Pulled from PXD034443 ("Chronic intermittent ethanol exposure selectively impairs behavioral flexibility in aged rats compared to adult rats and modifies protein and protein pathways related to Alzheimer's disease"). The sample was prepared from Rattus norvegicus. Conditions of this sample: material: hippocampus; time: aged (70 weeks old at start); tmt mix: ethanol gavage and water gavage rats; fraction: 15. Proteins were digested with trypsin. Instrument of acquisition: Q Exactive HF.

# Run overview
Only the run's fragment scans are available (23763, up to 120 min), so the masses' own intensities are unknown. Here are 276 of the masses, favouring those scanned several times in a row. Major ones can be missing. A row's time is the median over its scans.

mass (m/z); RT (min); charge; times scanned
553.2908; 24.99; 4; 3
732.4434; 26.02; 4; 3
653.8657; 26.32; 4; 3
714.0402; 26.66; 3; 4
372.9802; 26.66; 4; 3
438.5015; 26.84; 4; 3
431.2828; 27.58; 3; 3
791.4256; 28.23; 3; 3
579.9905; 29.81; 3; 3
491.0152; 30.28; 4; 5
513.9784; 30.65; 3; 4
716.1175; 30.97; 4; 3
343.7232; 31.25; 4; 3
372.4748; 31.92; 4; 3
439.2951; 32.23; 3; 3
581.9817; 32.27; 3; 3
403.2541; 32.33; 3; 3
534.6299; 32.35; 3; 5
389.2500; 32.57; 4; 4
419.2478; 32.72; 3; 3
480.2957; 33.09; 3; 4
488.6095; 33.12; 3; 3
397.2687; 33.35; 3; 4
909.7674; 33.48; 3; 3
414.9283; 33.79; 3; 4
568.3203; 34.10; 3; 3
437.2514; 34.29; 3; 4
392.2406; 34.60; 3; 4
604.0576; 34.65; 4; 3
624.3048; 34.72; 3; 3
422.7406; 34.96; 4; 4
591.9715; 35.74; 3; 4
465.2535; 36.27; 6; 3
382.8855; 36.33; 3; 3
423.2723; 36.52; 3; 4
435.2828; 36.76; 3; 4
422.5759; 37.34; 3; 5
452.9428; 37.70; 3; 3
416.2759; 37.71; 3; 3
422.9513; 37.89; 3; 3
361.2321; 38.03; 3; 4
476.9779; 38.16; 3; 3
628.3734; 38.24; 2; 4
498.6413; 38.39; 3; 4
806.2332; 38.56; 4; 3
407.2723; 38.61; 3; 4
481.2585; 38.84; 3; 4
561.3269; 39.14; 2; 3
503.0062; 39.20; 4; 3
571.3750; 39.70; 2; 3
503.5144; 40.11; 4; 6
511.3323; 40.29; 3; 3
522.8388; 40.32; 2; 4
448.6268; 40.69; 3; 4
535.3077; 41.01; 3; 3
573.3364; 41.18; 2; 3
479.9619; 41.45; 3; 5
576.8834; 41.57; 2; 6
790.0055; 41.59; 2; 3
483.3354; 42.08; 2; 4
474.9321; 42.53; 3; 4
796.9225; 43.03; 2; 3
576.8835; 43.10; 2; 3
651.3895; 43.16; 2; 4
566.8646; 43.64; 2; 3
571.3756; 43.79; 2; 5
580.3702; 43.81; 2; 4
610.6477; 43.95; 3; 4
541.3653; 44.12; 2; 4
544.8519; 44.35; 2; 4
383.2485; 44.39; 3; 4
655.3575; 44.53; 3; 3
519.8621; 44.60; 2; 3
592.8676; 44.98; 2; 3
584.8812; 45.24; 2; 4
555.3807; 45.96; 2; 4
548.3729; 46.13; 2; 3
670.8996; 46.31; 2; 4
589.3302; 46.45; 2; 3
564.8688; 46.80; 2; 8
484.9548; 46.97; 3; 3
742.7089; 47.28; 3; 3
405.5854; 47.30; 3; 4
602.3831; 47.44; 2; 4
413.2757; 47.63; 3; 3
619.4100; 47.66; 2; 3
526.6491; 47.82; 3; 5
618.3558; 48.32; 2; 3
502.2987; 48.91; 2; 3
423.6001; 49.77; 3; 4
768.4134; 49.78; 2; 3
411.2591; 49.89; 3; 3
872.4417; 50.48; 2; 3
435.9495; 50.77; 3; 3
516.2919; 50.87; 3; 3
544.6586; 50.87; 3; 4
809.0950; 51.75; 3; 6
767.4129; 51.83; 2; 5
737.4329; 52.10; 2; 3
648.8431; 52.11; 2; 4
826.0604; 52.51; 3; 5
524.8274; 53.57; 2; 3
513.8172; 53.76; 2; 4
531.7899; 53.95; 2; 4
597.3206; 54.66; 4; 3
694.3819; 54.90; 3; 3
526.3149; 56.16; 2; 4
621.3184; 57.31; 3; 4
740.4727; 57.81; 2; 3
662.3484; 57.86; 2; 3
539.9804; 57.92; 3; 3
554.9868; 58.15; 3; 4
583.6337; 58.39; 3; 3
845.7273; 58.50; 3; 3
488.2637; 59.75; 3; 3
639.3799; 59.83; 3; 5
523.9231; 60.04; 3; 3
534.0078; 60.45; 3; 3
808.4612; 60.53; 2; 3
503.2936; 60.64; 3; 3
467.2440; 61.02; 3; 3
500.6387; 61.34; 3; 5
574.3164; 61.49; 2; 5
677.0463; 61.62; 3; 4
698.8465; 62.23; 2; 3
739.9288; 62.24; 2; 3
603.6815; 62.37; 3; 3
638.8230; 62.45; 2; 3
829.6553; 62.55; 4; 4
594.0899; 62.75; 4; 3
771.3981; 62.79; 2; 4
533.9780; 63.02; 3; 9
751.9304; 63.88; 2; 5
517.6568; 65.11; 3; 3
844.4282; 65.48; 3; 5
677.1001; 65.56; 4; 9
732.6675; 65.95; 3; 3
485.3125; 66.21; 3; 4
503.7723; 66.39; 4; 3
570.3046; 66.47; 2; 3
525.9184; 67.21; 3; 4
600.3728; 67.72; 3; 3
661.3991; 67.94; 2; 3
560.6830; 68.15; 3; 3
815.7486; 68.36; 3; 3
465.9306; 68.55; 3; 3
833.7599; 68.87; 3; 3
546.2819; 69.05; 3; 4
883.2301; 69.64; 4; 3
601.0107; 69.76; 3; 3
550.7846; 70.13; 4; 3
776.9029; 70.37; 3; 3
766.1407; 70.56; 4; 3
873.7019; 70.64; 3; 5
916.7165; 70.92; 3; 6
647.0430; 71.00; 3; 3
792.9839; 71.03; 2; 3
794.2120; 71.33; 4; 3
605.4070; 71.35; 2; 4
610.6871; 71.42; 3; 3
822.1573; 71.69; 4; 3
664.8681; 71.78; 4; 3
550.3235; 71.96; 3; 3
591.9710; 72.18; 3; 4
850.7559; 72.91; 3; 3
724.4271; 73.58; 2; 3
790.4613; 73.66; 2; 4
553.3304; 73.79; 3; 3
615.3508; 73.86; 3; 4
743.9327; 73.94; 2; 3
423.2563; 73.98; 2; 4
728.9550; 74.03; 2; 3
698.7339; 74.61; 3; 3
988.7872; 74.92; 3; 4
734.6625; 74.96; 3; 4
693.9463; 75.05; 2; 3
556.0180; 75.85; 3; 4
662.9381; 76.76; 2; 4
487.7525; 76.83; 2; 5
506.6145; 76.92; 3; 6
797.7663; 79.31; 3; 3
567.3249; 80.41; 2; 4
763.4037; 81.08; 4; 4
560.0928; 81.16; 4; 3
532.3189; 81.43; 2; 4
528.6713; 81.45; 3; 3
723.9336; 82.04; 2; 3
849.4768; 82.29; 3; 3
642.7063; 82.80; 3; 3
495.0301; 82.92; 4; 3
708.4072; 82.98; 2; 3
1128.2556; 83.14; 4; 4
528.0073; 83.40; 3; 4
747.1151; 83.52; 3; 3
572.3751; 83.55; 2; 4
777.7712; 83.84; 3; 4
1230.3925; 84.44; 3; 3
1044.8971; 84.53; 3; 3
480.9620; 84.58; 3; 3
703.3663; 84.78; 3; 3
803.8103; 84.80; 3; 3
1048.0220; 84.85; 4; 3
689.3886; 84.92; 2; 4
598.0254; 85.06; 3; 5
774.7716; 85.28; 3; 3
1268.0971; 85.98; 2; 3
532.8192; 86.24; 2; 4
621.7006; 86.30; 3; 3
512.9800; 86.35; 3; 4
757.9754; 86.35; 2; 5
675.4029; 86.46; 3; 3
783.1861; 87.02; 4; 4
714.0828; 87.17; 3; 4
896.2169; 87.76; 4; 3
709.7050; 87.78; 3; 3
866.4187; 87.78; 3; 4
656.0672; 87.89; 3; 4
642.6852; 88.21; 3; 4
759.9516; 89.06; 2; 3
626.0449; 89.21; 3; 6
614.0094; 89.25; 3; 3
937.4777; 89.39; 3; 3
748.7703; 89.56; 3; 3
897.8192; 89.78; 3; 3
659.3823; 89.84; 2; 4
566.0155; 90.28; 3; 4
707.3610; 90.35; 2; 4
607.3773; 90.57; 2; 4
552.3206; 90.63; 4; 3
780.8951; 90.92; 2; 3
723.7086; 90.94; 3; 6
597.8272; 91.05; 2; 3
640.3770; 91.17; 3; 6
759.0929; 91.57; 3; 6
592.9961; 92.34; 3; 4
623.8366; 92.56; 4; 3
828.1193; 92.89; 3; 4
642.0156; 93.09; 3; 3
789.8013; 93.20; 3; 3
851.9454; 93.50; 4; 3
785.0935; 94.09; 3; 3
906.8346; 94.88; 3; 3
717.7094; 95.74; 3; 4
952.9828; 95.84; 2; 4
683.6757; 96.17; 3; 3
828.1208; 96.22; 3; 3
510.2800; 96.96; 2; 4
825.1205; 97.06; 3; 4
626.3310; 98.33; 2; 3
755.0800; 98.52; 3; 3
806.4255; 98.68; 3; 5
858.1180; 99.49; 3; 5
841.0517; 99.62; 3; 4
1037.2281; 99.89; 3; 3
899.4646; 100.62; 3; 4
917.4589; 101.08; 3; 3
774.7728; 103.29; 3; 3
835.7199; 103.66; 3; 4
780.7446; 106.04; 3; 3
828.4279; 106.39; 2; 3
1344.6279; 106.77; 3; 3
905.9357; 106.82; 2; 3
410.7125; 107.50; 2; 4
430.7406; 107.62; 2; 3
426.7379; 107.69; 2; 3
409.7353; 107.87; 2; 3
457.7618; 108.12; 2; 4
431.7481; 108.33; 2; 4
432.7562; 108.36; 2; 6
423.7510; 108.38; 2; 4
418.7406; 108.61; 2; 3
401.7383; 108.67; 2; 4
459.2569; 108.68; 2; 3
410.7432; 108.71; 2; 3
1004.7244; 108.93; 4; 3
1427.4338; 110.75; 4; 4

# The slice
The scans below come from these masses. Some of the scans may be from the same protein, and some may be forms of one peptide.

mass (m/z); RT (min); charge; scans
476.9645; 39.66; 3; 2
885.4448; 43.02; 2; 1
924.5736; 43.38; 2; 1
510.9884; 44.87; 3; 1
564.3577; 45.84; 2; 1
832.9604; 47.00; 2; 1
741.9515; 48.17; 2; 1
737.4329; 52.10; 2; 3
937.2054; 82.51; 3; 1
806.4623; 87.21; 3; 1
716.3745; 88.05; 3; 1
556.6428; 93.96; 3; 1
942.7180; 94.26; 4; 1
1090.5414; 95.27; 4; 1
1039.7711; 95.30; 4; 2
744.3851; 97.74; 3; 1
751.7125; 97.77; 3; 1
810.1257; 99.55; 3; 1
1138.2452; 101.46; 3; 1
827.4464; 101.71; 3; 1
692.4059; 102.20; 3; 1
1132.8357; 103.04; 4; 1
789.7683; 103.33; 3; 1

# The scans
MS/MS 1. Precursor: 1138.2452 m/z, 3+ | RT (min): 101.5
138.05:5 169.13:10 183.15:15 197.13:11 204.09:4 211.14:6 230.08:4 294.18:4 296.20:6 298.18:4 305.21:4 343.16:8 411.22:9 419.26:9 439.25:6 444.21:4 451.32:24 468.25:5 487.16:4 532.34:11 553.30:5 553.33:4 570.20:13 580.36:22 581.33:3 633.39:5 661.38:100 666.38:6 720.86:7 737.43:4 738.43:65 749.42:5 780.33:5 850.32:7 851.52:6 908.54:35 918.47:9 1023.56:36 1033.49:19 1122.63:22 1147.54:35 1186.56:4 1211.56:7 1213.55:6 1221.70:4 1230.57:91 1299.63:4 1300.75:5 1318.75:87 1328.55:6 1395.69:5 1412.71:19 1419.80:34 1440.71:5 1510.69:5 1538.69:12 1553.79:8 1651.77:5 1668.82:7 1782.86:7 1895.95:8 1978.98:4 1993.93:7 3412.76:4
Assigned peaks:
  451.32 y_1 +K(+304.21)
  580.36 y_2 +E
  738.43 y_4 +SA
  851.52 y_5 +I
  908.54 y_6 +G
  1023.56 y_7 +D
  1122.63 y_8 +V
  1221.70 y_9 +V
  1318.75 y_10 +P
  1419.80 y_11 +T
  419.26 b_1 +(+304.21)-N
  532.34 b_2 +L
  661.38 b_3 +E
  918.47 b_5 +PC(+57.02)
  1033.49 b_6 +D
  1147.54 b_7 +N
  1328.55 b_8 +T(+79.97)
  1538.69 b_10 +PI
  1651.77 b_11 +I
  1993.93 b_14 +DNI
  1300.75 y_10-H2O
  1230.57 b_8-H3PO4
  1440.71 b_10-H3PO4
  1553.79 b_11-H3PO4
  1668.82 b_12-H3PO4
  1782.86 b_13-H3PO4
  1895.95 b_14-H3PO4
  633.39 a_3
  1510.69 a_10
  169.13 internal PV-CO
  183.15 internal PI-CO
  197.13 internal PV
  211.14 internal PI
  230.08 internal DN
  296.20 internal PVV
  298.18 internal TPV
  343.16 internal IDN
  411.22 internal PVVD
  439.25 internal PIID
  444.21 internal DNIT
  468.25 internal PVVDG
  487.16 internal PC(+57.02)DN
  553.30 internal PIIDN
  581.33 internal PVVDGI
  666.38 internal PIIDNI
  305.21 whole tag
Putative peptide: (+304.21)-NLEPC(+57.02)DNT(+79.97)PIIDNITPVVDGISAEK(+304.21), 0.99
Source protein: Kinesin heavy chain isoform 5C (Kif5c, P56536)

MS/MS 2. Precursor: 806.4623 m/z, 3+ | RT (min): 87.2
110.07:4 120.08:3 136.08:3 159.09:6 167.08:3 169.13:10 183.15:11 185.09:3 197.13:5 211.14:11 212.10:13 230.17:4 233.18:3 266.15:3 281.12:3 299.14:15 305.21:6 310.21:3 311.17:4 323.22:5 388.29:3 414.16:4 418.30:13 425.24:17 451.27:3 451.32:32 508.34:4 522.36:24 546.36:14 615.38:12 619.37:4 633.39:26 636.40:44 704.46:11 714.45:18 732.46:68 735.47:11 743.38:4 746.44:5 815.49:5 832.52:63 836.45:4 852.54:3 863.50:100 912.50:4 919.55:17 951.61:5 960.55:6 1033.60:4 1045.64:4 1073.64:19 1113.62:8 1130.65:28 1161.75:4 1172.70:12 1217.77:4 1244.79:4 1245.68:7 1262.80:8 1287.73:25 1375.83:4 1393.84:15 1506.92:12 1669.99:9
Assigned peaks:
  451.32 y_1 +K(+304.21)
  522.36 y_2 +A
  636.40 y_3 +N
  735.47 y_4 +V
  832.52 y_5 +P
  919.55 y_6 +S
  1033.60 y_7 +N
  1130.65 y_8 +P
  1245.68 y_9 +D
  418.30 b_1 +(+304.21)-L
  546.36 b_2 +Q
  633.39 b_3 +S
  732.46 b_4 +V
  863.50 b_5 +M
  960.55 b_6 +P
  1073.64 b_7 +L
  1172.70 b_8 +V
  1287.73 b_9 +D
  619.37 y_3-NH3
  815.49 y_5-NH3
  451.27 y_6-H2O 2+
  1113.62 y_8-NH3
  615.38 b_3-H2O
  714.45 b_4-H2O
  704.46 a_4
  1045.64 a_7
  167.08 internal SP-H2O
  169.13 internal PV-CO
  183.15 internal PL-CO
  185.09 internal SP
  197.13 internal PV
  211.14 internal PL
  212.10 internal PN
  281.12 internal PNS-H2O
  299.14 internal PNS
  310.21 internal PLV
  311.17 internal PVN
  414.16 internal DPNS
  425.24 internal PLVD
  305.21 whole tag
Putative peptide: (+304.21)-LQSVMPLVDPNSPVNAK(+304.21), 0.99
Source protein: FRY microtubule binding protein (Fry, A0A096MKB4)

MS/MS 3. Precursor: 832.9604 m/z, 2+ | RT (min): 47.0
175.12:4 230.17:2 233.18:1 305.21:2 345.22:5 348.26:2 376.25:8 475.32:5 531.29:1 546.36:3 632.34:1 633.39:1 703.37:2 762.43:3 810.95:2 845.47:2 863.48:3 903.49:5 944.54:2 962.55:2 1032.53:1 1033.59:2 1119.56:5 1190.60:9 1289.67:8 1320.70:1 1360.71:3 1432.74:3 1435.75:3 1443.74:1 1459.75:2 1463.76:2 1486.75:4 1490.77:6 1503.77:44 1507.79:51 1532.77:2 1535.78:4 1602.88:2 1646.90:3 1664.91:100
Assigned peaks:
  175.12 y_1 +R
  345.22 y_3 +GL
  531.29 y_5 +GE
  632.34 y_6 +T
  703.37 y_7 +A
  903.49 y_9 +TV
  1032.53 y_10 +E
  1119.56 y_11 +S
  1190.60 y_12 +A
  1289.67 y_13 +V
  376.25 b_1 +(+304.21)-A
  475.32 b_2 +V
  546.36 b_3 +A
  633.39 b_4 +S
  762.43 b_5 +E
  863.48 b_6 +T
  962.55 b_7 +V
  1033.59 b_8 +A
  1320.70 b_11 +TGE
  845.47 b_6-H2O
  944.54 b_7-H2O
  348.26 a_1
  1664.91 prec
  305.21 whole tag
Putative peptide: (+304.21)-AVASETVATGEGLR, 0.99
Source protein: Tripartite motif-containing protein 2 (Trim2, D3ZQG6)

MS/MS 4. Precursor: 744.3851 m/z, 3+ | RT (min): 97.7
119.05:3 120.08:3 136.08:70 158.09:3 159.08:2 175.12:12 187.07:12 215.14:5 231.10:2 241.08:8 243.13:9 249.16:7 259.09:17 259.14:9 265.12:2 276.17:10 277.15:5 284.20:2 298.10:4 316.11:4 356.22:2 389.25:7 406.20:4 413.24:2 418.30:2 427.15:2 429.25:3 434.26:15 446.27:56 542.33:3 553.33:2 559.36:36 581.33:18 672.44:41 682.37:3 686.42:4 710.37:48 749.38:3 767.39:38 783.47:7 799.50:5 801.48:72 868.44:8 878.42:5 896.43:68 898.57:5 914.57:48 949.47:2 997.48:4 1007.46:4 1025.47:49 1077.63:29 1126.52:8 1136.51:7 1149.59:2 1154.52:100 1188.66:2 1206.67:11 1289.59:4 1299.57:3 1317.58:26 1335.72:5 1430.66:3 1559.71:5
Assigned peaks:
  175.12 y_1 +R
  276.17 y_2 +T
  389.25 y_3 +I
  446.27 y_4 +G
  559.36 y_5 +L
  672.44 y_6 +I
  801.48 y_7 +E
  914.57 y_8 +L
  1077.63 y_9 +Y
  1206.67 y_10 +E
  1335.72 y_11 +E
  434.26 b_1 +(+304.21)-E
  581.33 b_2 +F
  710.37 b_3 +E
  767.39 b_4 +G
  896.43 b_5 +E
  1025.47 b_6 +E
  1154.52 b_7 +E
  1317.58 b_8 +Y
  1430.66 b_9 +L
  1559.71 b_10 +E
  158.09 y_1-NH3
  259.14 y_2-NH3
  429.25 y_4-NH3
  542.33 y_5-NH3
  783.47 y_7-H2O
  1188.66 y_10-H2O
  749.38 b_4-H2O
  878.42 b_5-H2O
  1007.46 b_6-H2O
  1136.51 b_7-H2O
  1299.57 b_8-H2O
  553.33 a_2
  682.37 a_3
  868.44 a_5
  997.48 a_6
  1126.52 a_7
  1289.59 a_8
  159.08 internal EG-CO
  187.07 internal EG
  215.14 internal IT
  231.10 internal EE-CO
  241.08 internal EE-H2O
  243.13 internal LE
  249.16 internal YL-CO
  259.09 internal EE
  277.15 internal YL
  284.20 internal ILG
  298.10 internal EGE-H2O
  316.11 internal EGE
  356.22 internal LEI
  406.20 internal EYL
  413.24 internal EILG
  120.08 imm(F)
  136.08 imm(Y)
Putative peptide: (+304.21)-EFEGEEEYLEILGITR, 0.99
Source protein: Limbic system-associated membrane protein (Lsamp, Q62813)
Probably mixed in: (+304.21)-LPNGLVIASLENYAPLSR, 3+, precursor 744.43. Ions: b_4 686.42, b_5 799.50, b_6 898.57, y_8 949.47, y_10 1149.59

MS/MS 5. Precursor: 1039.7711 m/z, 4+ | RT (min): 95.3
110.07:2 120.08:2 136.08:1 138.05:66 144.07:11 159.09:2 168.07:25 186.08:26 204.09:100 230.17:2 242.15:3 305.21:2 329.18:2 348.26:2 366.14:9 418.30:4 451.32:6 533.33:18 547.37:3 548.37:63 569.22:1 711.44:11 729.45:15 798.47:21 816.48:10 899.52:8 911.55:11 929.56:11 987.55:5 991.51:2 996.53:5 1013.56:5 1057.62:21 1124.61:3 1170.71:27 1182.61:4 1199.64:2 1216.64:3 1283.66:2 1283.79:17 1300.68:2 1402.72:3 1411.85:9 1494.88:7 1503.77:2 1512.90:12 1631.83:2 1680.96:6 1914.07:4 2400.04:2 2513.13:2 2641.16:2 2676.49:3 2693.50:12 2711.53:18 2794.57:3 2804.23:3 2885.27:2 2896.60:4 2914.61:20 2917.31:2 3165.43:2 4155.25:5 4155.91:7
Assigned peaks:
  451.32 y_1 +K(+304.21)
  548.37 y_2 +P
  711.44 y_3 +Y
  798.47 y_4 +S
  899.52 y_5 +T
  1013.56 y_6 +N
  1199.64 y_7 +W
  1300.68 y_8 +T
  418.30 b_1 +(+304.21)-L
  533.33 b_2 +D
  729.45 b_4 +PV
  816.48 b_5 +S
  929.56 b_6 +L
  1057.62 b_7 +Q
  1170.71 b_8 +I
  1283.79 b_9 +L
  1411.85 b_10 +Q
  1512.90 b_11 +T
  1914.07 b_14 +WNT
  996.53 y_6-NH3
  1182.61 y_7-NH3
  1283.66 y_8-NH3
  911.55 b_6-H2O
  1494.88 b_11-H2O
  1680.96 b_12-H2O
  138.05 HexNAc fragment
  144.07 HexNAc fragment
  168.07 HexNAc-2H2O
  186.08 HexNAc-H2O
  204.09 HexNAc
  366.14 HexHexNAc
  2711.53 Y0
  2914.61 Y1
  242.15 internal LQ
  329.18 internal SLQ
  136.08 imm(Y)
  159.09 imm(W)
  305.21 whole tag
Putative peptide: (+304.21)-LDPVSLQILQTWNTSYPK(+304.21), glycosylated (about 1445 Da of glycan, composition uncertain), 0.90
Source protein: Noelin (Olfm1, Q62609)

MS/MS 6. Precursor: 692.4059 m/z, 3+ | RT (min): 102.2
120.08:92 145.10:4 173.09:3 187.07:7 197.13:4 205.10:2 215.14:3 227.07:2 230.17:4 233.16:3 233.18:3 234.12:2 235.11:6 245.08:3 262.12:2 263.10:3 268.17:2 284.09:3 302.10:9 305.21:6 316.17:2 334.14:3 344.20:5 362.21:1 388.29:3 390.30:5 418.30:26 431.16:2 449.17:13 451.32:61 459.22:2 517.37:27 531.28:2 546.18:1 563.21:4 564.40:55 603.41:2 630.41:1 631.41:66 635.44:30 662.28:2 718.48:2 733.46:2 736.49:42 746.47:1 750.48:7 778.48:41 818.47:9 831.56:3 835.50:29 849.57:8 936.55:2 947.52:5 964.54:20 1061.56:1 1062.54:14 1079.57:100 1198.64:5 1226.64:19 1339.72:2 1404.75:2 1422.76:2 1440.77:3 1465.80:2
Assigned peaks:
  451.32 y_1 +K(+304.21)
  564.40 y_2 +L
  635.44 y_3 +A
  736.49 y_4 +T
  849.57 y_5 +L
  418.30 b_1 +(+304.21)-I
  517.37 b_2 +V
  631.41 b_3 +N
  778.48 b_4 +F
  835.50 b_5 +G
  964.54 b_6 +E
  1079.57 b_7 +D
  1226.64 b_8 +F
  1339.72 b_9 +L
  1440.77 b_10 +T
  718.48 y_4-H2O
  831.56 y_5-H2O
  818.47 b_5-NH3
  947.52 b_6-NH3
  1061.56 b_7-H2O
  1062.54 b_7-NH3
  1422.76 b_10-H2O
  390.30 a_1
  603.41 a_3
  750.48 a_4
  936.55 a_6
  1198.64 a_8
  145.10 internal TA-CO
  173.09 internal TA
  187.07 internal GE
  197.13 internal LT-H2O
  205.10 internal FG
  215.14 internal LT
  227.07 internal ED-H2O
  234.12 internal NF-CO
  235.11 internal DF-CO
  245.08 internal ED
  262.12 internal NF
  263.10 internal DF
  284.09 internal GED-H2O
  302.10 internal GED
  334.14 internal FGE
  344.20 internal FLT-H2O
  362.21 internal FLT
  449.17 internal FGED
  120.08 imm(F)
  305.21 whole tag
Putative peptide: (+304.21)-IVNFGEDFLTALK(+304.21), 0.99
Source protein: Tubulin-specific chaperone E (Tbce, Q5FVQ9)

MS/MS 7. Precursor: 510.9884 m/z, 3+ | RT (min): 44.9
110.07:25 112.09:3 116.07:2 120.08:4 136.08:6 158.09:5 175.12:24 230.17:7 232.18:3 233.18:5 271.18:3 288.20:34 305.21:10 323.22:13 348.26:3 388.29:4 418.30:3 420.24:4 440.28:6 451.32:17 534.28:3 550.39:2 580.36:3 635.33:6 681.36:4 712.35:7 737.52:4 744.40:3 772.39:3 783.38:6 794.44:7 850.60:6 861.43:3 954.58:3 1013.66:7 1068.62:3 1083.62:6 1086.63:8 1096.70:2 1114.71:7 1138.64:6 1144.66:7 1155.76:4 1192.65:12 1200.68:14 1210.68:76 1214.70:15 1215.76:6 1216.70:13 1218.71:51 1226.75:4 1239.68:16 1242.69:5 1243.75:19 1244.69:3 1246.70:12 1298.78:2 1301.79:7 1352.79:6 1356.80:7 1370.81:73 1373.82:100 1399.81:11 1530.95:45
Assigned peaks:
  175.12 y_1 +R
  288.20 y_2 +L
  681.36 y_5 +YTE
  794.44 y_6 +L
  737.52 b_1 +(+304.21)-K(+304.21)
  850.60 b_2 +L
  1013.66 b_3 +Y
  1114.71 b_4 +T
  1243.75 b_5 +E
  158.09 y_1-NH3
  271.18 y_2-NH3
  1096.70 b_4-H2O
  1215.76 a_5
  1530.95 prec
  112.09 imm(R-NH3)
  136.08 imm(Y)
  305.21 whole tag
Putative peptide: (+304.21)-K(+304.21)LYTELR, 0.99
Source protein: Protein phosphatase 1 regulatory subunit (Ppp1r12c, A0A0G2K4R1)

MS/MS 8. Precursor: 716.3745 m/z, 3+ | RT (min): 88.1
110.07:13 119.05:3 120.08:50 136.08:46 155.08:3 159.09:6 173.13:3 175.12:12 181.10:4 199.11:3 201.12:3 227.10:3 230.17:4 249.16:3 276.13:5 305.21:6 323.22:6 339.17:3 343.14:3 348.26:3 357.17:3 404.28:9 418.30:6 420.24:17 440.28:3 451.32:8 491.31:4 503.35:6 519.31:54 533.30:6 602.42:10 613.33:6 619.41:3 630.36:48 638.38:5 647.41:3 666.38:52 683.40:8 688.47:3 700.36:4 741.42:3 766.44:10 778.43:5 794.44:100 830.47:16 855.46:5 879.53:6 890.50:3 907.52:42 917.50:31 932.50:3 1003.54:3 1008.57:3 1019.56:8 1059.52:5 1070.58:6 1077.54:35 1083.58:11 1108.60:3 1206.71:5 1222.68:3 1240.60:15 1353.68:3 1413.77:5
Assigned peaks:
  175.12 y_1 +R
  533.30 y_5
  630.36 y_6 +P
  830.47 y_8 +LS
  917.50 y_9 +S
  1077.54 y_10 +C(+57.02)
  1240.60 y_11 +Y
  1353.68 y_12 +L
  420.24 b_1 +(+304.21)-D
  519.31 b_2 +V
  666.38 b_3 +F
  794.44 b_4 +Q
  907.52 b_5 +L
  1070.58 b_6 +Y
  613.33 y_6-NH3
  700.36 y_7-NH3
  1059.52 y_10-H2O
  890.50 b_5-NH3
  491.31 a_2
  638.38 a_3
  766.44 a_4
  879.53 a_5
  155.08 internal PG
  173.13 internal SL-CO
  201.12 internal SL
  276.13 internal FQ
  357.17 internal PGTT
  120.08 imm(F)
  136.08 imm(Y)
  305.21 whole tag
Putative peptide: (+304.21)-DVFQLYC(+57.02)SLSPGTTVR, 0.99
Source protein: NPR2-like, GATOR1 complex subunit (Nprl2, A0A8I5Y165)

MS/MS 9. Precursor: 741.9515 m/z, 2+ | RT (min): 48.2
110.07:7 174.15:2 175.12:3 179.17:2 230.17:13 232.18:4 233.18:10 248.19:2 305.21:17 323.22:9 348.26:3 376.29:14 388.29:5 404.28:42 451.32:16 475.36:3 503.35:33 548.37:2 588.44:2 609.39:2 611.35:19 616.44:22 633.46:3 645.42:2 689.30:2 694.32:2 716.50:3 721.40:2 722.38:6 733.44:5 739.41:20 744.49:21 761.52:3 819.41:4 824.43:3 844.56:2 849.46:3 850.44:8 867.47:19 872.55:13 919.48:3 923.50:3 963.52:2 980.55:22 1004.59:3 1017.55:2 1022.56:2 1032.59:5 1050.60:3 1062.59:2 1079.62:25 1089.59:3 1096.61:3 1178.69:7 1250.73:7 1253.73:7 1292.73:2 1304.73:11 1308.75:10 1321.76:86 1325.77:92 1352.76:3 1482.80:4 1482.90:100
Assigned peaks:
  451.32 y_1 +K(+304.21)
  611.35 y_2 +C(+57.02)
  739.41 y_3 +Q
  867.47 y_4 +Q
  980.55 y_5 +L
  1079.62 y_6 +V
  404.28 b_1 +(+304.21)-V
  503.35 b_2 +V
  616.44 b_3 +L
  744.49 b_4 +Q
  872.55 b_5 +Q
  1032.59 b_6 +C(+57.02)
  721.40 y_3-H2O
  722.38 y_3-NH3
  849.46 y_4-H2O
  850.44 y_4-NH3
  963.52 y_5-NH3
  1062.59 y_6-NH3
  376.29 a_1
  475.36 a_2
  588.44 a_3
  716.50 a_4
  844.56 a_5
  1004.59 a_6
  733.44 prec-NH3 2+
  1482.90 prec
  305.21 whole tag
Putative peptide: (+304.21)-VVLQQC(+57.02)K(+304.21), 0.99
Source protein: F-box/WD repeat-containing protein 2 (Fbxw2, B2RZ17)

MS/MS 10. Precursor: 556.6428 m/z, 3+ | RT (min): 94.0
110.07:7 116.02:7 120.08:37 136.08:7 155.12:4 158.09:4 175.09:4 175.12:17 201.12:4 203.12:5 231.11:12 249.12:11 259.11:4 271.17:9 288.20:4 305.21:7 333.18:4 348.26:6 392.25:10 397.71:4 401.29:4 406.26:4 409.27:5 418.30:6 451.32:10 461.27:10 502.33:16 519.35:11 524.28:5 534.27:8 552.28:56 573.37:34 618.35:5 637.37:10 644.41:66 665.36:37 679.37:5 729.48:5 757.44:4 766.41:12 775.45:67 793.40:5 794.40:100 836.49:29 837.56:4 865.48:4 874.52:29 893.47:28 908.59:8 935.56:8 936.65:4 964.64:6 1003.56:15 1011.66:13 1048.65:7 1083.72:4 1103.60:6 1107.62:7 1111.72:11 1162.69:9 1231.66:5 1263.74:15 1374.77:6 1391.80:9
Assigned peaks:
  175.12 y_1 +R
  288.20 y_2 +L
  401.29 y_3 +L
  502.33 y_4 +T
  573.37 y_5 +A
  644.41 y_6 +A
  775.45 y_7 +M
  874.52 y_8 +V
  1003.56 y_9 +E
  392.25 b_1 +(+304.21)-S
  552.28 b_2 +C(+57.02)
  665.36 b_3 +L
  794.40 b_4 +E
  893.47 b_5 +V
  158.09 y_1-NH3
  271.17 y_2-NH3
  757.44 y_7-H2O
  534.27 b_2-H2O
  524.28 a_2
  637.37 a_3
  766.41 a_4
  865.48 a_5
  305.21 whole tag
Putative peptide: (+304.21)-SC(+57.02)LEVMAATLLR, 0.99
Source protein: Aminopeptidase B (Rnpep, O09175)

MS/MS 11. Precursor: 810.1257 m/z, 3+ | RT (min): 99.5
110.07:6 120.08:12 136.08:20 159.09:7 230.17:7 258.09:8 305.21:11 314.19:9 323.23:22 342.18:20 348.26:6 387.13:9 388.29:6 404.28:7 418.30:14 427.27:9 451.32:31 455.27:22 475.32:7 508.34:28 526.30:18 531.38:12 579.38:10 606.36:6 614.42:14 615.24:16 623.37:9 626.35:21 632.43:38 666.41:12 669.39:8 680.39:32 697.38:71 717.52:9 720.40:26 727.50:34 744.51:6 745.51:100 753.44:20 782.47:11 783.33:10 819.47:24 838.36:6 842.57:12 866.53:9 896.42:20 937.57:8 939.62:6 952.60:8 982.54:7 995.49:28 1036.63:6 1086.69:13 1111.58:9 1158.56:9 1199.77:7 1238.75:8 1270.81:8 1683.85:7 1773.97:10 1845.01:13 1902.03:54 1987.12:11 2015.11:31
Assigned peaks:
  451.32 y_1 +K(+304.21)
  508.34 y_2 +G
  623.37 y_3 +D
  680.39 y_4 +G
  995.49 y_7 +GEE
  1158.56 y_8 +Y
  1683.85 y_13
  418.30 b_1 +(+304.21)-I
  531.38 b_2 +I
  632.43 b_3 +T
  745.51 b_4 +I
  842.57 b_5 +P
  939.62 b_6 +P
  1086.69 b_7 +F
  1199.77 b_8 +L
  1270.81 b_9 +A
  614.42 b_3-H2O
  727.50 b_4-H2O
  717.52 a_4
  342.18 internal PPF
  455.27 internal IPPF
  526.30 internal PPFLA
  120.08 imm(F)
  136.08 imm(Y)
  305.21 whole tag
Putative peptide: (+304.21)-IITIPPFLAYGEEGDGK(+304.21), 0.99
Source protein: Peptidyl-prolyl cis-trans isomerase FKBP9 (Fkbp9, Q66H94)

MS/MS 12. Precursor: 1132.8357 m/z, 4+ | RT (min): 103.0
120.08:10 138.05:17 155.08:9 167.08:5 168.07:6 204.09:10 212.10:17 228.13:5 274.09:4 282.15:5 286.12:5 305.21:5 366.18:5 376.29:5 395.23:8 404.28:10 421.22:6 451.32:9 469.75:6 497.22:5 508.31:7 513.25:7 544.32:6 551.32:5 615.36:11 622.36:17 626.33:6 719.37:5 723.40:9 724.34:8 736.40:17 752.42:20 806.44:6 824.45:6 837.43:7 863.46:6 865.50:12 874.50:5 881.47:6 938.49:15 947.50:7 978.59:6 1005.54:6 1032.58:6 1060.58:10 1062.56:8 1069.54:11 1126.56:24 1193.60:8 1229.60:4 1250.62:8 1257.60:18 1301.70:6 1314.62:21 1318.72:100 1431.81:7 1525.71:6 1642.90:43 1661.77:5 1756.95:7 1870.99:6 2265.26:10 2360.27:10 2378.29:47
Assigned peaks: none made
Putative peptide: not identified

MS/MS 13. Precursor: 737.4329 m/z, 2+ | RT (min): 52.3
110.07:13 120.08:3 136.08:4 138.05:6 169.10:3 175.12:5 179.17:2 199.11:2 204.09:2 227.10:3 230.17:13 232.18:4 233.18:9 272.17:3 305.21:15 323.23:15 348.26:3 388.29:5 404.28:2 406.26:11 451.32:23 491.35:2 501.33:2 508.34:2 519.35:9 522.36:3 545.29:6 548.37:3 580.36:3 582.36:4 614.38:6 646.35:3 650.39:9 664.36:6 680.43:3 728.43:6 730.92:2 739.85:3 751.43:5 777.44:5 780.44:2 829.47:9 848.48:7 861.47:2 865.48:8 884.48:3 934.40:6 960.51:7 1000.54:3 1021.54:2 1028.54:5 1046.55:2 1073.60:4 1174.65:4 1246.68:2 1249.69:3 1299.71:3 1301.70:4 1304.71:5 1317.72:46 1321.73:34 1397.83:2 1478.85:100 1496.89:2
Assigned peaks: none made
Putative peptide: unidentified

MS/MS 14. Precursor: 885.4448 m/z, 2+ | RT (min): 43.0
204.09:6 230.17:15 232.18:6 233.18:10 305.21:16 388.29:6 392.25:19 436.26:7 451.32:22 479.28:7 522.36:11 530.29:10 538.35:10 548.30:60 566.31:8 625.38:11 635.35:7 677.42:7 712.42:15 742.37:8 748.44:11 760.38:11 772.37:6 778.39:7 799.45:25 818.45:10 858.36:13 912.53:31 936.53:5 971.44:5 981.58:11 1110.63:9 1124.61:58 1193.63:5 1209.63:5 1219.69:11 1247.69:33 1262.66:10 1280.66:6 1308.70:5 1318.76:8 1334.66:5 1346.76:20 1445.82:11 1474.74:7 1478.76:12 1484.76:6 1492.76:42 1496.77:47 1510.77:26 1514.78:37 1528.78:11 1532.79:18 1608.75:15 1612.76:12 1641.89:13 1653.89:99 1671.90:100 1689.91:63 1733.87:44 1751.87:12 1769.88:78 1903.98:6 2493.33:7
Assigned peaks:
  451.32 y_1 +K(+304.21)
  538.35 y_2 +S
  625.38 y_3 +S
  712.42 y_4 +S
  799.45 y_5 +S
  912.53 y_6 +L
  1124.61 y_8 +PD
  392.25 b_1 +(+304.21)-S
  479.28 b_2 +S
  858.36 b_5 +S(+79.97)PD
  971.44 b_6 +L
  1193.63 y_9-H3PO4
  1280.66 y_10-H3PO4
  548.30 b_3-H3PO4
  760.38 b_5-H3PO4
  1769.88 prec
  305.21 whole tag
Putative peptide: (+304.21)-SSS(+79.97)PDLSSSSK(+304.21), 0.99
Source protein: FRY microtubule binding protein (Fry, A0A096MKB4)

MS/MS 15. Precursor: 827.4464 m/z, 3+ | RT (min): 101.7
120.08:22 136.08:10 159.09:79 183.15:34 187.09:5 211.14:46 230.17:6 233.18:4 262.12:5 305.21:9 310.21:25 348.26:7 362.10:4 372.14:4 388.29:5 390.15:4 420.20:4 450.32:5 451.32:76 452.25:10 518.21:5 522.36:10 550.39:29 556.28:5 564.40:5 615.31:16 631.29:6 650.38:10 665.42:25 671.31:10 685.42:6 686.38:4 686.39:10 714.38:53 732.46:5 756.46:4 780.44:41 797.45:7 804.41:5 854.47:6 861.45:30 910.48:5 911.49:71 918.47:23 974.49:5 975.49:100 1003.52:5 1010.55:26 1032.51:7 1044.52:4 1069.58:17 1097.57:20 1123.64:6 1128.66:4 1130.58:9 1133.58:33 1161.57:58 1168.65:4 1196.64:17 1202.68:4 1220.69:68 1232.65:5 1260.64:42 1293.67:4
Assigned peaks:
  451.32 y_1 +K(+304.21)
  550.39 y_2 +V
  665.42 y_3 +D
  780.44 y_4 +D
  911.49 y_5 +M
  1010.55 y_6 +V
  1123.64 y_7 +L
  1220.69 y_8 +P
  452.25 b_1 +(+304.21)-M(+15.99)
  615.31 b_2 +Y
  714.38 b_3 +V
  861.45 b_4 +F
  918.47 b_5 +G
  975.49 b_6 +G
  1161.57 b_7 +W
  1260.64 b_8 +V
  1202.68 y_8-H2O
  650.38 b_3-CH4SO
  797.45 b_4-CH4SO
  854.47 b_5-CH4SO
  1097.57 b_7-CH4SO
  1196.64 b_8-CH4SO
  686.39 a_3
  1133.58 a_7
  1232.65 a_8
  183.15 internal PL-CO
  211.14 internal PL
  262.12 internal FGG
  310.21 internal VPL
  362.10 internal MDD
  556.28 internal PLVMD
  671.31 internal PLVMDD
  120.08 imm(F)
  136.08 imm(Y)
  159.09 imm(W)
  305.21 whole tag
Putative peptide: (+304.21)-M(+15.99)YVFGGWVPLVMDDVK(+304.21), 0.99
Source protein: Host cell factor 1 (Hcfc1, D3ZN95)

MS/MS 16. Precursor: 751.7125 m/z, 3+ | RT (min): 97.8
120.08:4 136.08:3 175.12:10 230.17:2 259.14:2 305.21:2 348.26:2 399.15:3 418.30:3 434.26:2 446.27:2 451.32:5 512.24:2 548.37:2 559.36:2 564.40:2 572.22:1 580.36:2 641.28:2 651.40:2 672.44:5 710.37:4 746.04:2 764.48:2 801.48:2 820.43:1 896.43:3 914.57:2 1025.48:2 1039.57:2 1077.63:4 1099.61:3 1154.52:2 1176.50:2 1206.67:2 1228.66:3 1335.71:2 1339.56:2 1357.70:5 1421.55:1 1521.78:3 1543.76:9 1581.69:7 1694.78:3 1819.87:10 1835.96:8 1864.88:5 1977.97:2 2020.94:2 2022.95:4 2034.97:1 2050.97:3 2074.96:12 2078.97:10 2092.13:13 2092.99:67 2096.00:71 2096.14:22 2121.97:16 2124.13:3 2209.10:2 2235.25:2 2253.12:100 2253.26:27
Relative to scan 4, this peptide measures about 21.98 Da heavier. Shared peaks include scan 4's b_6, y_1, y_4, y_5, y_6, y_7, y_8 and y_9. Moved by the same mass: scan 4's b_7 to 1176.50, b_8 to 1339.56, b_10 to 1581.69, y_10 to 1228.66, y_11 to 1357.70.
Assigned peaks:
  175.12 y_1 +R
  446.27 y_4 +GIT
  559.36 y_5 +L
  672.44 y_6 +I
  801.48 y_7 +E
  914.57 y_8 +L
  1077.63 y_9 +Y
  1228.66 y_10 +E(+21.98)
  1357.70 y_11 +E
  1543.76 y_13 +GE
  1819.87 y_15 +FE
  434.26 b_1 +(+304.21)-E
  710.37 b_3 +FE
  896.43 b_5 +GE
  1025.48 b_6 +E
  1176.50 b_7 +E(+21.98)
  1339.56 b_8 +Y
  1581.69 b_10 +LE
  1694.78 b_11 +I
  1864.88 b_13 +LG
  1977.97 b_14 +I
  259.14 y_2-NH3
  746.04 prec-NH3 3+
  2253.12 prec
  120.08 imm(F)
  136.08 imm(Y)
  305.21 whole tag
Putative peptide: (+304.21)-EFEGEEEYLEILGITR with a sodium ion in place of a proton (+21.982 Da); the site is not settled, 0.90
Source protein: Limbic system-associated membrane protein (Lsamp, Q62813)

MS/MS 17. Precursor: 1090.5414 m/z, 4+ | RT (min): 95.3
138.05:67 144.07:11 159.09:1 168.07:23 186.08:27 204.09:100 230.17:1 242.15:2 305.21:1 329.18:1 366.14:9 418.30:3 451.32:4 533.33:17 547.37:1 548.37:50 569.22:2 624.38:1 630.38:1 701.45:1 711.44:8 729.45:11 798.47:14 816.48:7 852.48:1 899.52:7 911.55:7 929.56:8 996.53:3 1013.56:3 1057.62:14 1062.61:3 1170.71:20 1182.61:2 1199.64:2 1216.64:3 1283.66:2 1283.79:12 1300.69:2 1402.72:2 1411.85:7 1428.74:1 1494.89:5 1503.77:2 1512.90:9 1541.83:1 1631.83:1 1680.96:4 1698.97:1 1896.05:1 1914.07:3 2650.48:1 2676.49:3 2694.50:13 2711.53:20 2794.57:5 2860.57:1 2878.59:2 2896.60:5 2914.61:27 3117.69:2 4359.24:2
Assigned peaks:
  451.32 y_1 +K(+304.21)
  548.37 y_2 +P
  711.44 y_3 +Y
  798.47 y_4 +S
  899.52 y_5 +T
  1013.56 y_6 +N
  1199.64 y_7 +W
  1300.69 y_8 +T
  1428.74 y_9 +Q
  1541.83 y_10 +L
  1896.05 y_13 +LQI
  418.30 b_1 +(+304.21)-L
  533.33 b_2 +D
  630.38 b_3 +P
  729.45 b_4 +V
  816.48 b_5 +S
  929.56 b_6 +L
  1057.62 b_7 +Q
  1170.71 b_8 +I
  1283.79 b_9 +L
  1411.85 b_10 +Q
  1512.90 b_11 +T
  1698.97 b_12 +W
  1914.07 b_14 +NT
  996.53 y_6-NH3
  1182.61 y_7-NH3
  1283.66 y_8-NH3
  911.55 b_6-H2O
  1494.89 b_11-H2O
  1680.96 b_12-H2O
  701.45 a_4
  138.05 HexNAc fragment
  144.07 HexNAc fragment
  168.07 HexNAc-2H2O
  186.08 HexNAc-H2O
  204.09 HexNAc
  366.14 HexHexNAc
  2711.53 Y0
  2914.61 Y1
  3117.69 Y2
  242.15 internal LQ
  329.18 internal SLQ
  159.09 imm(W)
  305.21 whole tag
Putative peptide: (+304.21)-LDPVSLQILQTWNTSYPK(+304.21) plus an N-glycan near 1648 Da; its composition is open, 0.90
Source protein: Noelin (Olfm1, Q62609)

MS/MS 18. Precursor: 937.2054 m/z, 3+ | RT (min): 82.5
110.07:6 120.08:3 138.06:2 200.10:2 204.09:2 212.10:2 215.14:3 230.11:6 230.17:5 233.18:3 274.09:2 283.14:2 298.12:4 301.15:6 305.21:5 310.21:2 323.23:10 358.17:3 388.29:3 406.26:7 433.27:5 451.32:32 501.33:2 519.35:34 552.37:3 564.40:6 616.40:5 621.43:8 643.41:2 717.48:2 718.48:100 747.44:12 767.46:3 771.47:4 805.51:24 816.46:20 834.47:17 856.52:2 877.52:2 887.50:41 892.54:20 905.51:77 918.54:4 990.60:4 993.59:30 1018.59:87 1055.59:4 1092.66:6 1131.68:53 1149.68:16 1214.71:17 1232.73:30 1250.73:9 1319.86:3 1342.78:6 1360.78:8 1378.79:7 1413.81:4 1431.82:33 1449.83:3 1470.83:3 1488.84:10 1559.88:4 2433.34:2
Assigned peaks:
  451.32 y_1 +K(+304.21)
  564.40 y_2 +I
  621.43 y_3 +G
  718.48 y_4 +P
  805.51 y_5 +S
  892.54 y_6 +S
  993.59 y_7 +T
  1092.66 y_8 +V
  1149.68 y_9 +G
  1250.73 y_10 +T
  1378.79 y_12 +GA
  1449.83 y_13 +A
  406.26 b_1 +(+304.21)-T
  519.35 b_2 +I
  616.40 b_3 +P
  747.44 b_4 +M
  834.47 b_5 +S
  905.51 b_6 +A
  1018.59 b_7 +I
  1131.68 b_8 +I
  1232.73 b_9 +T
  1360.78 b_10 +Q
  1431.82 b_11 +A
  1488.84 b_12 +G
  1559.88 b_13 +A
  501.33 b_2-H2O
  816.46 b_5-H2O
  887.50 b_6-H2O
  1214.71 b_9-H2O
  1342.78 b_10-H2O
  1413.81 b_11-H2O
  1470.83 b_12-H2O
  877.52 a_6
  990.60 a_7
  200.10 internal QA
  212.10 internal TQ-H2O
  215.14 internal IT
  230.11 internal TQ
  283.14 internal TQA-H2O
  301.15 internal TQA
  358.17 internal TQAG
  305.21 whole tag
Putative peptide: (+304.21)-TIPMSAIITQAGATGVTSSPGIK(+304.21), 0.99
Source protein: Host cell factor 1 (Hcfc1, D3ZN95)

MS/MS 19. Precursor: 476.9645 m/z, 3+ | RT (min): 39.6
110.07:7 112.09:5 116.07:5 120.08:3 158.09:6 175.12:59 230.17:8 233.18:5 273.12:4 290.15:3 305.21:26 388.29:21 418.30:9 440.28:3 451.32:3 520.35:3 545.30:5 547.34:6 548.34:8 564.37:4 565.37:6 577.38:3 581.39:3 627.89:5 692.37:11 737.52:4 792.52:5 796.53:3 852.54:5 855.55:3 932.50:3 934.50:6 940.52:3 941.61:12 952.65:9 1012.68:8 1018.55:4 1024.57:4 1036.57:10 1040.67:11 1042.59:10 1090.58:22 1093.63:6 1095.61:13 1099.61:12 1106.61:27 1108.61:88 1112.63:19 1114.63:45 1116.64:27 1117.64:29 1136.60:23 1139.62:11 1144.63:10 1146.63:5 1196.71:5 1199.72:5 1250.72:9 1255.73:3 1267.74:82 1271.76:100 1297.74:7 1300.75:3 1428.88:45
Assigned peaks:
  175.12 y_1 +R
  290.15 y_2 +D
  545.30 y_5 +GVV
  692.37 y_6 +F
  737.52 b_1 +(+304.21)-K(+304.21)
  941.61 b_3 +FG
  1040.67 b_4 +V
  627.89 b_6 2+ +VD
  158.09 y_1-NH3
  273.12 y_2-NH3
  1012.68 a_4
  1428.88 prec
  112.09 imm(R-NH3)
  120.08 imm(F)
  305.21 whole tag
Putative peptide: (+304.21)-K(+304.21)FGVVDR, 0.90
Source protein: FRY microtubule binding protein (Fry, A0A096MKB4)

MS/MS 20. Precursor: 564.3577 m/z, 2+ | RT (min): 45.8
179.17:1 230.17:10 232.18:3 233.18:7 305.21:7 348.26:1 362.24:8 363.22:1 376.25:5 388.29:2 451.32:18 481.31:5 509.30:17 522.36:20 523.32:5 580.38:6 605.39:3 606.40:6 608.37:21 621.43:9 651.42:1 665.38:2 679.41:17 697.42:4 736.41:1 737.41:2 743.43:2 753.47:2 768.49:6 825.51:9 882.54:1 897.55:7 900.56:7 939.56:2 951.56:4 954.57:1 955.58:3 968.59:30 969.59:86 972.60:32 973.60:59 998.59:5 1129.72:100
Assigned peaks: none made
Putative peptide: no confident match

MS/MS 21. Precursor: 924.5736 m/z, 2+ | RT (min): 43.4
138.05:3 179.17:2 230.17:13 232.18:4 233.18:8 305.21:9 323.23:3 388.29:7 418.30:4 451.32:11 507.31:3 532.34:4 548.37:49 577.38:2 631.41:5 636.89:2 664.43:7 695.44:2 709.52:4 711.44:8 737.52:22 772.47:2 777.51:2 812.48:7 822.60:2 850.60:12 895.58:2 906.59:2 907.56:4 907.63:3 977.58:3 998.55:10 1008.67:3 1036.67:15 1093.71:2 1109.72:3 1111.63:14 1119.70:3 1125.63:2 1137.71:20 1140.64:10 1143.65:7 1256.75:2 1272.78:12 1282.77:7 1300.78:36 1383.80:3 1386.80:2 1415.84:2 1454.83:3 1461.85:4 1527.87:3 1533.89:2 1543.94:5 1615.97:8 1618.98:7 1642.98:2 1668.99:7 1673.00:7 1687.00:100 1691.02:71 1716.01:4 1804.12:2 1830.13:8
Assigned peaks:
  451.32 y_1 +K(+304.21)
  548.37 y_2 +P
  711.44 y_3 +Y
  812.48 y_4 +T
  998.55 y_6 +GE
  1111.63 y_7 +L
  737.52 b_1 +(+304.21)-K(+304.21)
  850.60 b_2 +L
  907.63 b_3 +G
  1036.67 b_4 +E
  1137.71 b_5 +T
  1300.78 b_6 +Y
  1119.70 b_5-H2O
  1282.77 b_6-H2O
  709.52 a_1
  822.60 a_2
  1008.67 a_4
  1109.72 a_5
  1272.78 a_6
  305.21 whole tag
Putative peptide: (+304.21)-K(+304.21)LGETYPK(+304.21), 0.99
Source protein: Aminopeptidase B (Rnpep, O09175)

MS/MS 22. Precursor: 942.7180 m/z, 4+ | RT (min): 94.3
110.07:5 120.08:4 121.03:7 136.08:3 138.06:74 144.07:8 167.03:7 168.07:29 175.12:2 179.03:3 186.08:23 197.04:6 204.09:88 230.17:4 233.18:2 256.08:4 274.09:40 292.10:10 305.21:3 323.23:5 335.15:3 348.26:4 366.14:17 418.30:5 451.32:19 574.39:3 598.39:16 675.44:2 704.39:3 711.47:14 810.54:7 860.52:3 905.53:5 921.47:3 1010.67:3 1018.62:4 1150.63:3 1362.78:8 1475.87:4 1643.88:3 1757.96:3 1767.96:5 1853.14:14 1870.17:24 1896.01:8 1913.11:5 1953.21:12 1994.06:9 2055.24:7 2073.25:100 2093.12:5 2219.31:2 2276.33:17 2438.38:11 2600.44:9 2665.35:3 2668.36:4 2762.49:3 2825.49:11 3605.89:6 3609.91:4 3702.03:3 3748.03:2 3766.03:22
Assigned peaks:
  451.32 y_1 +K(+304.21)
  598.39 y_2 +F
  711.47 y_3 +L
  810.54 y_4 +V
  1010.67 y_6 +SL
  418.30 b_1 +(+304.21)-L
  574.39 b_3 +GV
  675.44 b_4 +T
  860.52 b_6 +NA
  138.06 HexNAc fragment
  144.07 HexNAc fragment
  168.07 HexNAc-2H2O
  186.08 HexNAc-H2O
  204.09 HexNAc
  274.09 NeuAc-H2O
  292.10 NeuAc
  366.14 HexHexNAc
  1870.17 Y0
  2073.25 Y1
  2219.31 Y1+Fuc
  2276.33 Y2
  2438.38 Y3
  2600.44 Y4
  2762.49 Y5
  120.08 imm(F)
  305.21 whole tag
Putative peptide: (+304.21)-LGVTN(+1897.68)ASLVLFK(+304.21), 0.90
Source protein: a variant or close relative of Limbic system-associated membrane protein (Lsamp, Q62813)

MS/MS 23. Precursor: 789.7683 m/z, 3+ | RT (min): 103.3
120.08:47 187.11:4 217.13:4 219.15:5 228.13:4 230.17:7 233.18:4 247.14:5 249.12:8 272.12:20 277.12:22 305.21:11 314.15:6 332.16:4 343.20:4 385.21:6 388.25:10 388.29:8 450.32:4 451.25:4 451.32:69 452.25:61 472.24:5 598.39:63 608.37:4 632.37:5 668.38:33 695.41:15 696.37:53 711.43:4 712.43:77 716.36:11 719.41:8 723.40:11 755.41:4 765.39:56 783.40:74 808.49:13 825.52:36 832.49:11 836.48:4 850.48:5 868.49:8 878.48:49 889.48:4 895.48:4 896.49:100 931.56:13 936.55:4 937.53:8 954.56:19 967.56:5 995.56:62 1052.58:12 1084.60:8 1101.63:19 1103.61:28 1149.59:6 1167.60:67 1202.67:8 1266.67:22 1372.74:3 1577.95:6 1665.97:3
Assigned peaks:
  451.32 y_1 +K(+304.21)
  598.39 y_2 +F
  712.43 y_3 +N
  825.52 y_4 +L
  954.56 y_5 +E
  1101.63 y_6 +F
  1372.74 y_9 +GDV
  452.25 b_1 +(+304.21)-M(+15.99)
  696.37 b_3 +PF
  783.40 b_4 +S
  896.49 b_5 +L
  995.56 b_6 +V
  1052.58 b_7 +G
  1167.60 b_8 +D
  1266.67 b_9 +V
  695.41 y_3-NH3
  808.49 y_4-NH3
  936.55 y_5-H2O
  937.53 y_5-NH3
  1084.60 y_6-NH3
  632.37 b_3-CH4SO
  719.41 b_4-CH4SO
  765.39 b_4-H2O
  832.49 b_5-CH4SO
  878.48 b_5-H2O
  931.56 b_6-CH4SO
  1103.61 b_8-CH4SO
  1149.59 b_8-H2O
  1202.67 b_9-CH4SO
  668.38 a_3
  755.41 a_4
  868.49 a_5
  967.56 a_6
  219.15 internal VF-CO
  228.13 internal LN
  247.14 internal VF
  249.12 internal FE-CO
  272.12 internal VGD
  277.12 internal FE
  314.15 internal PFS-H2O
  332.16 internal PFS
  385.21 internal LVGD
  120.08 imm(F)
  305.21 whole tag
Putative peptide: (+304.21)-M(+15.99)PFSLVGDVFELNFK(+304.21), 0.99
Source protein: Dolichyl-diphosphooligosaccharide--protein glycosyltransferase subunit 2 (Rpn2, P25235)

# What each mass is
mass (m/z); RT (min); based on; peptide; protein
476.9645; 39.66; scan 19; (+304.21)-K(+304.21)FGVVDR; Fry
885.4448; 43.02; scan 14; (+304.21)-SSS(+79.97)PDLSSSSK(+304.21); Fry
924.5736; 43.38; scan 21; (+304.21)-K(+304.21)LGETYPK(+304.21); Rnpep
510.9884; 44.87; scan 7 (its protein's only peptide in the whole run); (+304.21)-K(+304.21)LYTELR; Ppp1r12c (rests on one peptide)
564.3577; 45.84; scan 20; no label; -
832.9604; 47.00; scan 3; (+304.21)-AVASETVATGEGLR; Trim2
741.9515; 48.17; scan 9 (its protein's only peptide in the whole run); (+304.21)-VVLQQC(+57.02)K(+304.21); Fbxw2 (rests on one peptide)
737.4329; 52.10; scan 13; no label; -
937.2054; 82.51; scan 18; (+304.21)-TIPMSAIITQAGATGVTSSPGIK(+304.21); Hcfc1
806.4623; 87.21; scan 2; (+304.21)-LQSVMPLVDPNSPVNAK(+304.21); Fry
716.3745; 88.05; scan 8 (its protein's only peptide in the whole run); (+304.21)-DVFQLYC(+57.02)SLSPGTTVR; Nprl2 (rests on one peptide)
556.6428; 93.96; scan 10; (+304.21)-SC(+57.02)LEVMAATLLR; Rnpep
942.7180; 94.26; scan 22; (+304.21)-LGVTN(+1897.68)ASLVLFK(+304.21); a variant or close relative of Lsamp
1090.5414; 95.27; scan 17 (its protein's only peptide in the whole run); (+304.21)-LDPVSLQILQTWNTSYPK(+304.21) plus an N-glycan near 1648 Da; its composition is open; Olfm1 (rests on one peptide)
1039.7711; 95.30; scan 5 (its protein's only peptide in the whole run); (+304.21)-LDPVSLQILQTWNTSYPK(+304.21) plus an N-glycan near 1445 Da; its composition is open; Olfm1 (rests on one peptide)
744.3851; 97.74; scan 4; (+304.21)-EFEGEEEYLEILGITR; Lsamp
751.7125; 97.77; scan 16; (+304.21)-EFEGEEEYLEILGITR plus a sodium ion in place of a proton (+21.982 Da), site not determined; Lsamp
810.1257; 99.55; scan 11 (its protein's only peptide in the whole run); (+304.21)-IITIPPFLAYGEEGDGK(+304.21); Fkbp9 (rests on one peptide)
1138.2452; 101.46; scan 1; (+304.21)-NLEPC(+57.02)DNT(+79.97)PIIDNITPVVDGISAEK(+304.21); Kif5c
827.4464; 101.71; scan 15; (+304.21)-M(+15.99)YVFGGWVPLVMDDVK(+304.21); Hcfc1
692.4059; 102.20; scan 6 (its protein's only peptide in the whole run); (+304.21)-IVNFGEDFLTALK(+304.21); Tbce (rests on one peptide)
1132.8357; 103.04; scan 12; no label; -
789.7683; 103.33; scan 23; (+304.21)-M(+15.99)PFSLVGDVFELNFK(+304.21); Rpn2

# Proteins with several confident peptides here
- Scans 2, 14 and 19: 3 peptides of FRY microtubule binding protein (Fry, A0A096MKB4). These scans cover residues 928-944, 1982-1992 and 2031-2037 of its 3056 residues.
- Scans 4, 16 and 22: 2 peptides of Limbic system-associated membrane protein (Lsamp, Q62813) or of its close relatives.
- Scans 10 and 21: 2 peptides of Aminopeptidase B (Rnpep, O09175). These scans cover residues 84-95 and 555-562 of its 650 residues.
- Scans 15 and 18: 2 peptides of Host cell factor 1 (Hcfc1, D3ZN95). These scans cover residues 267-282 and 771-793 of its 2034 residues.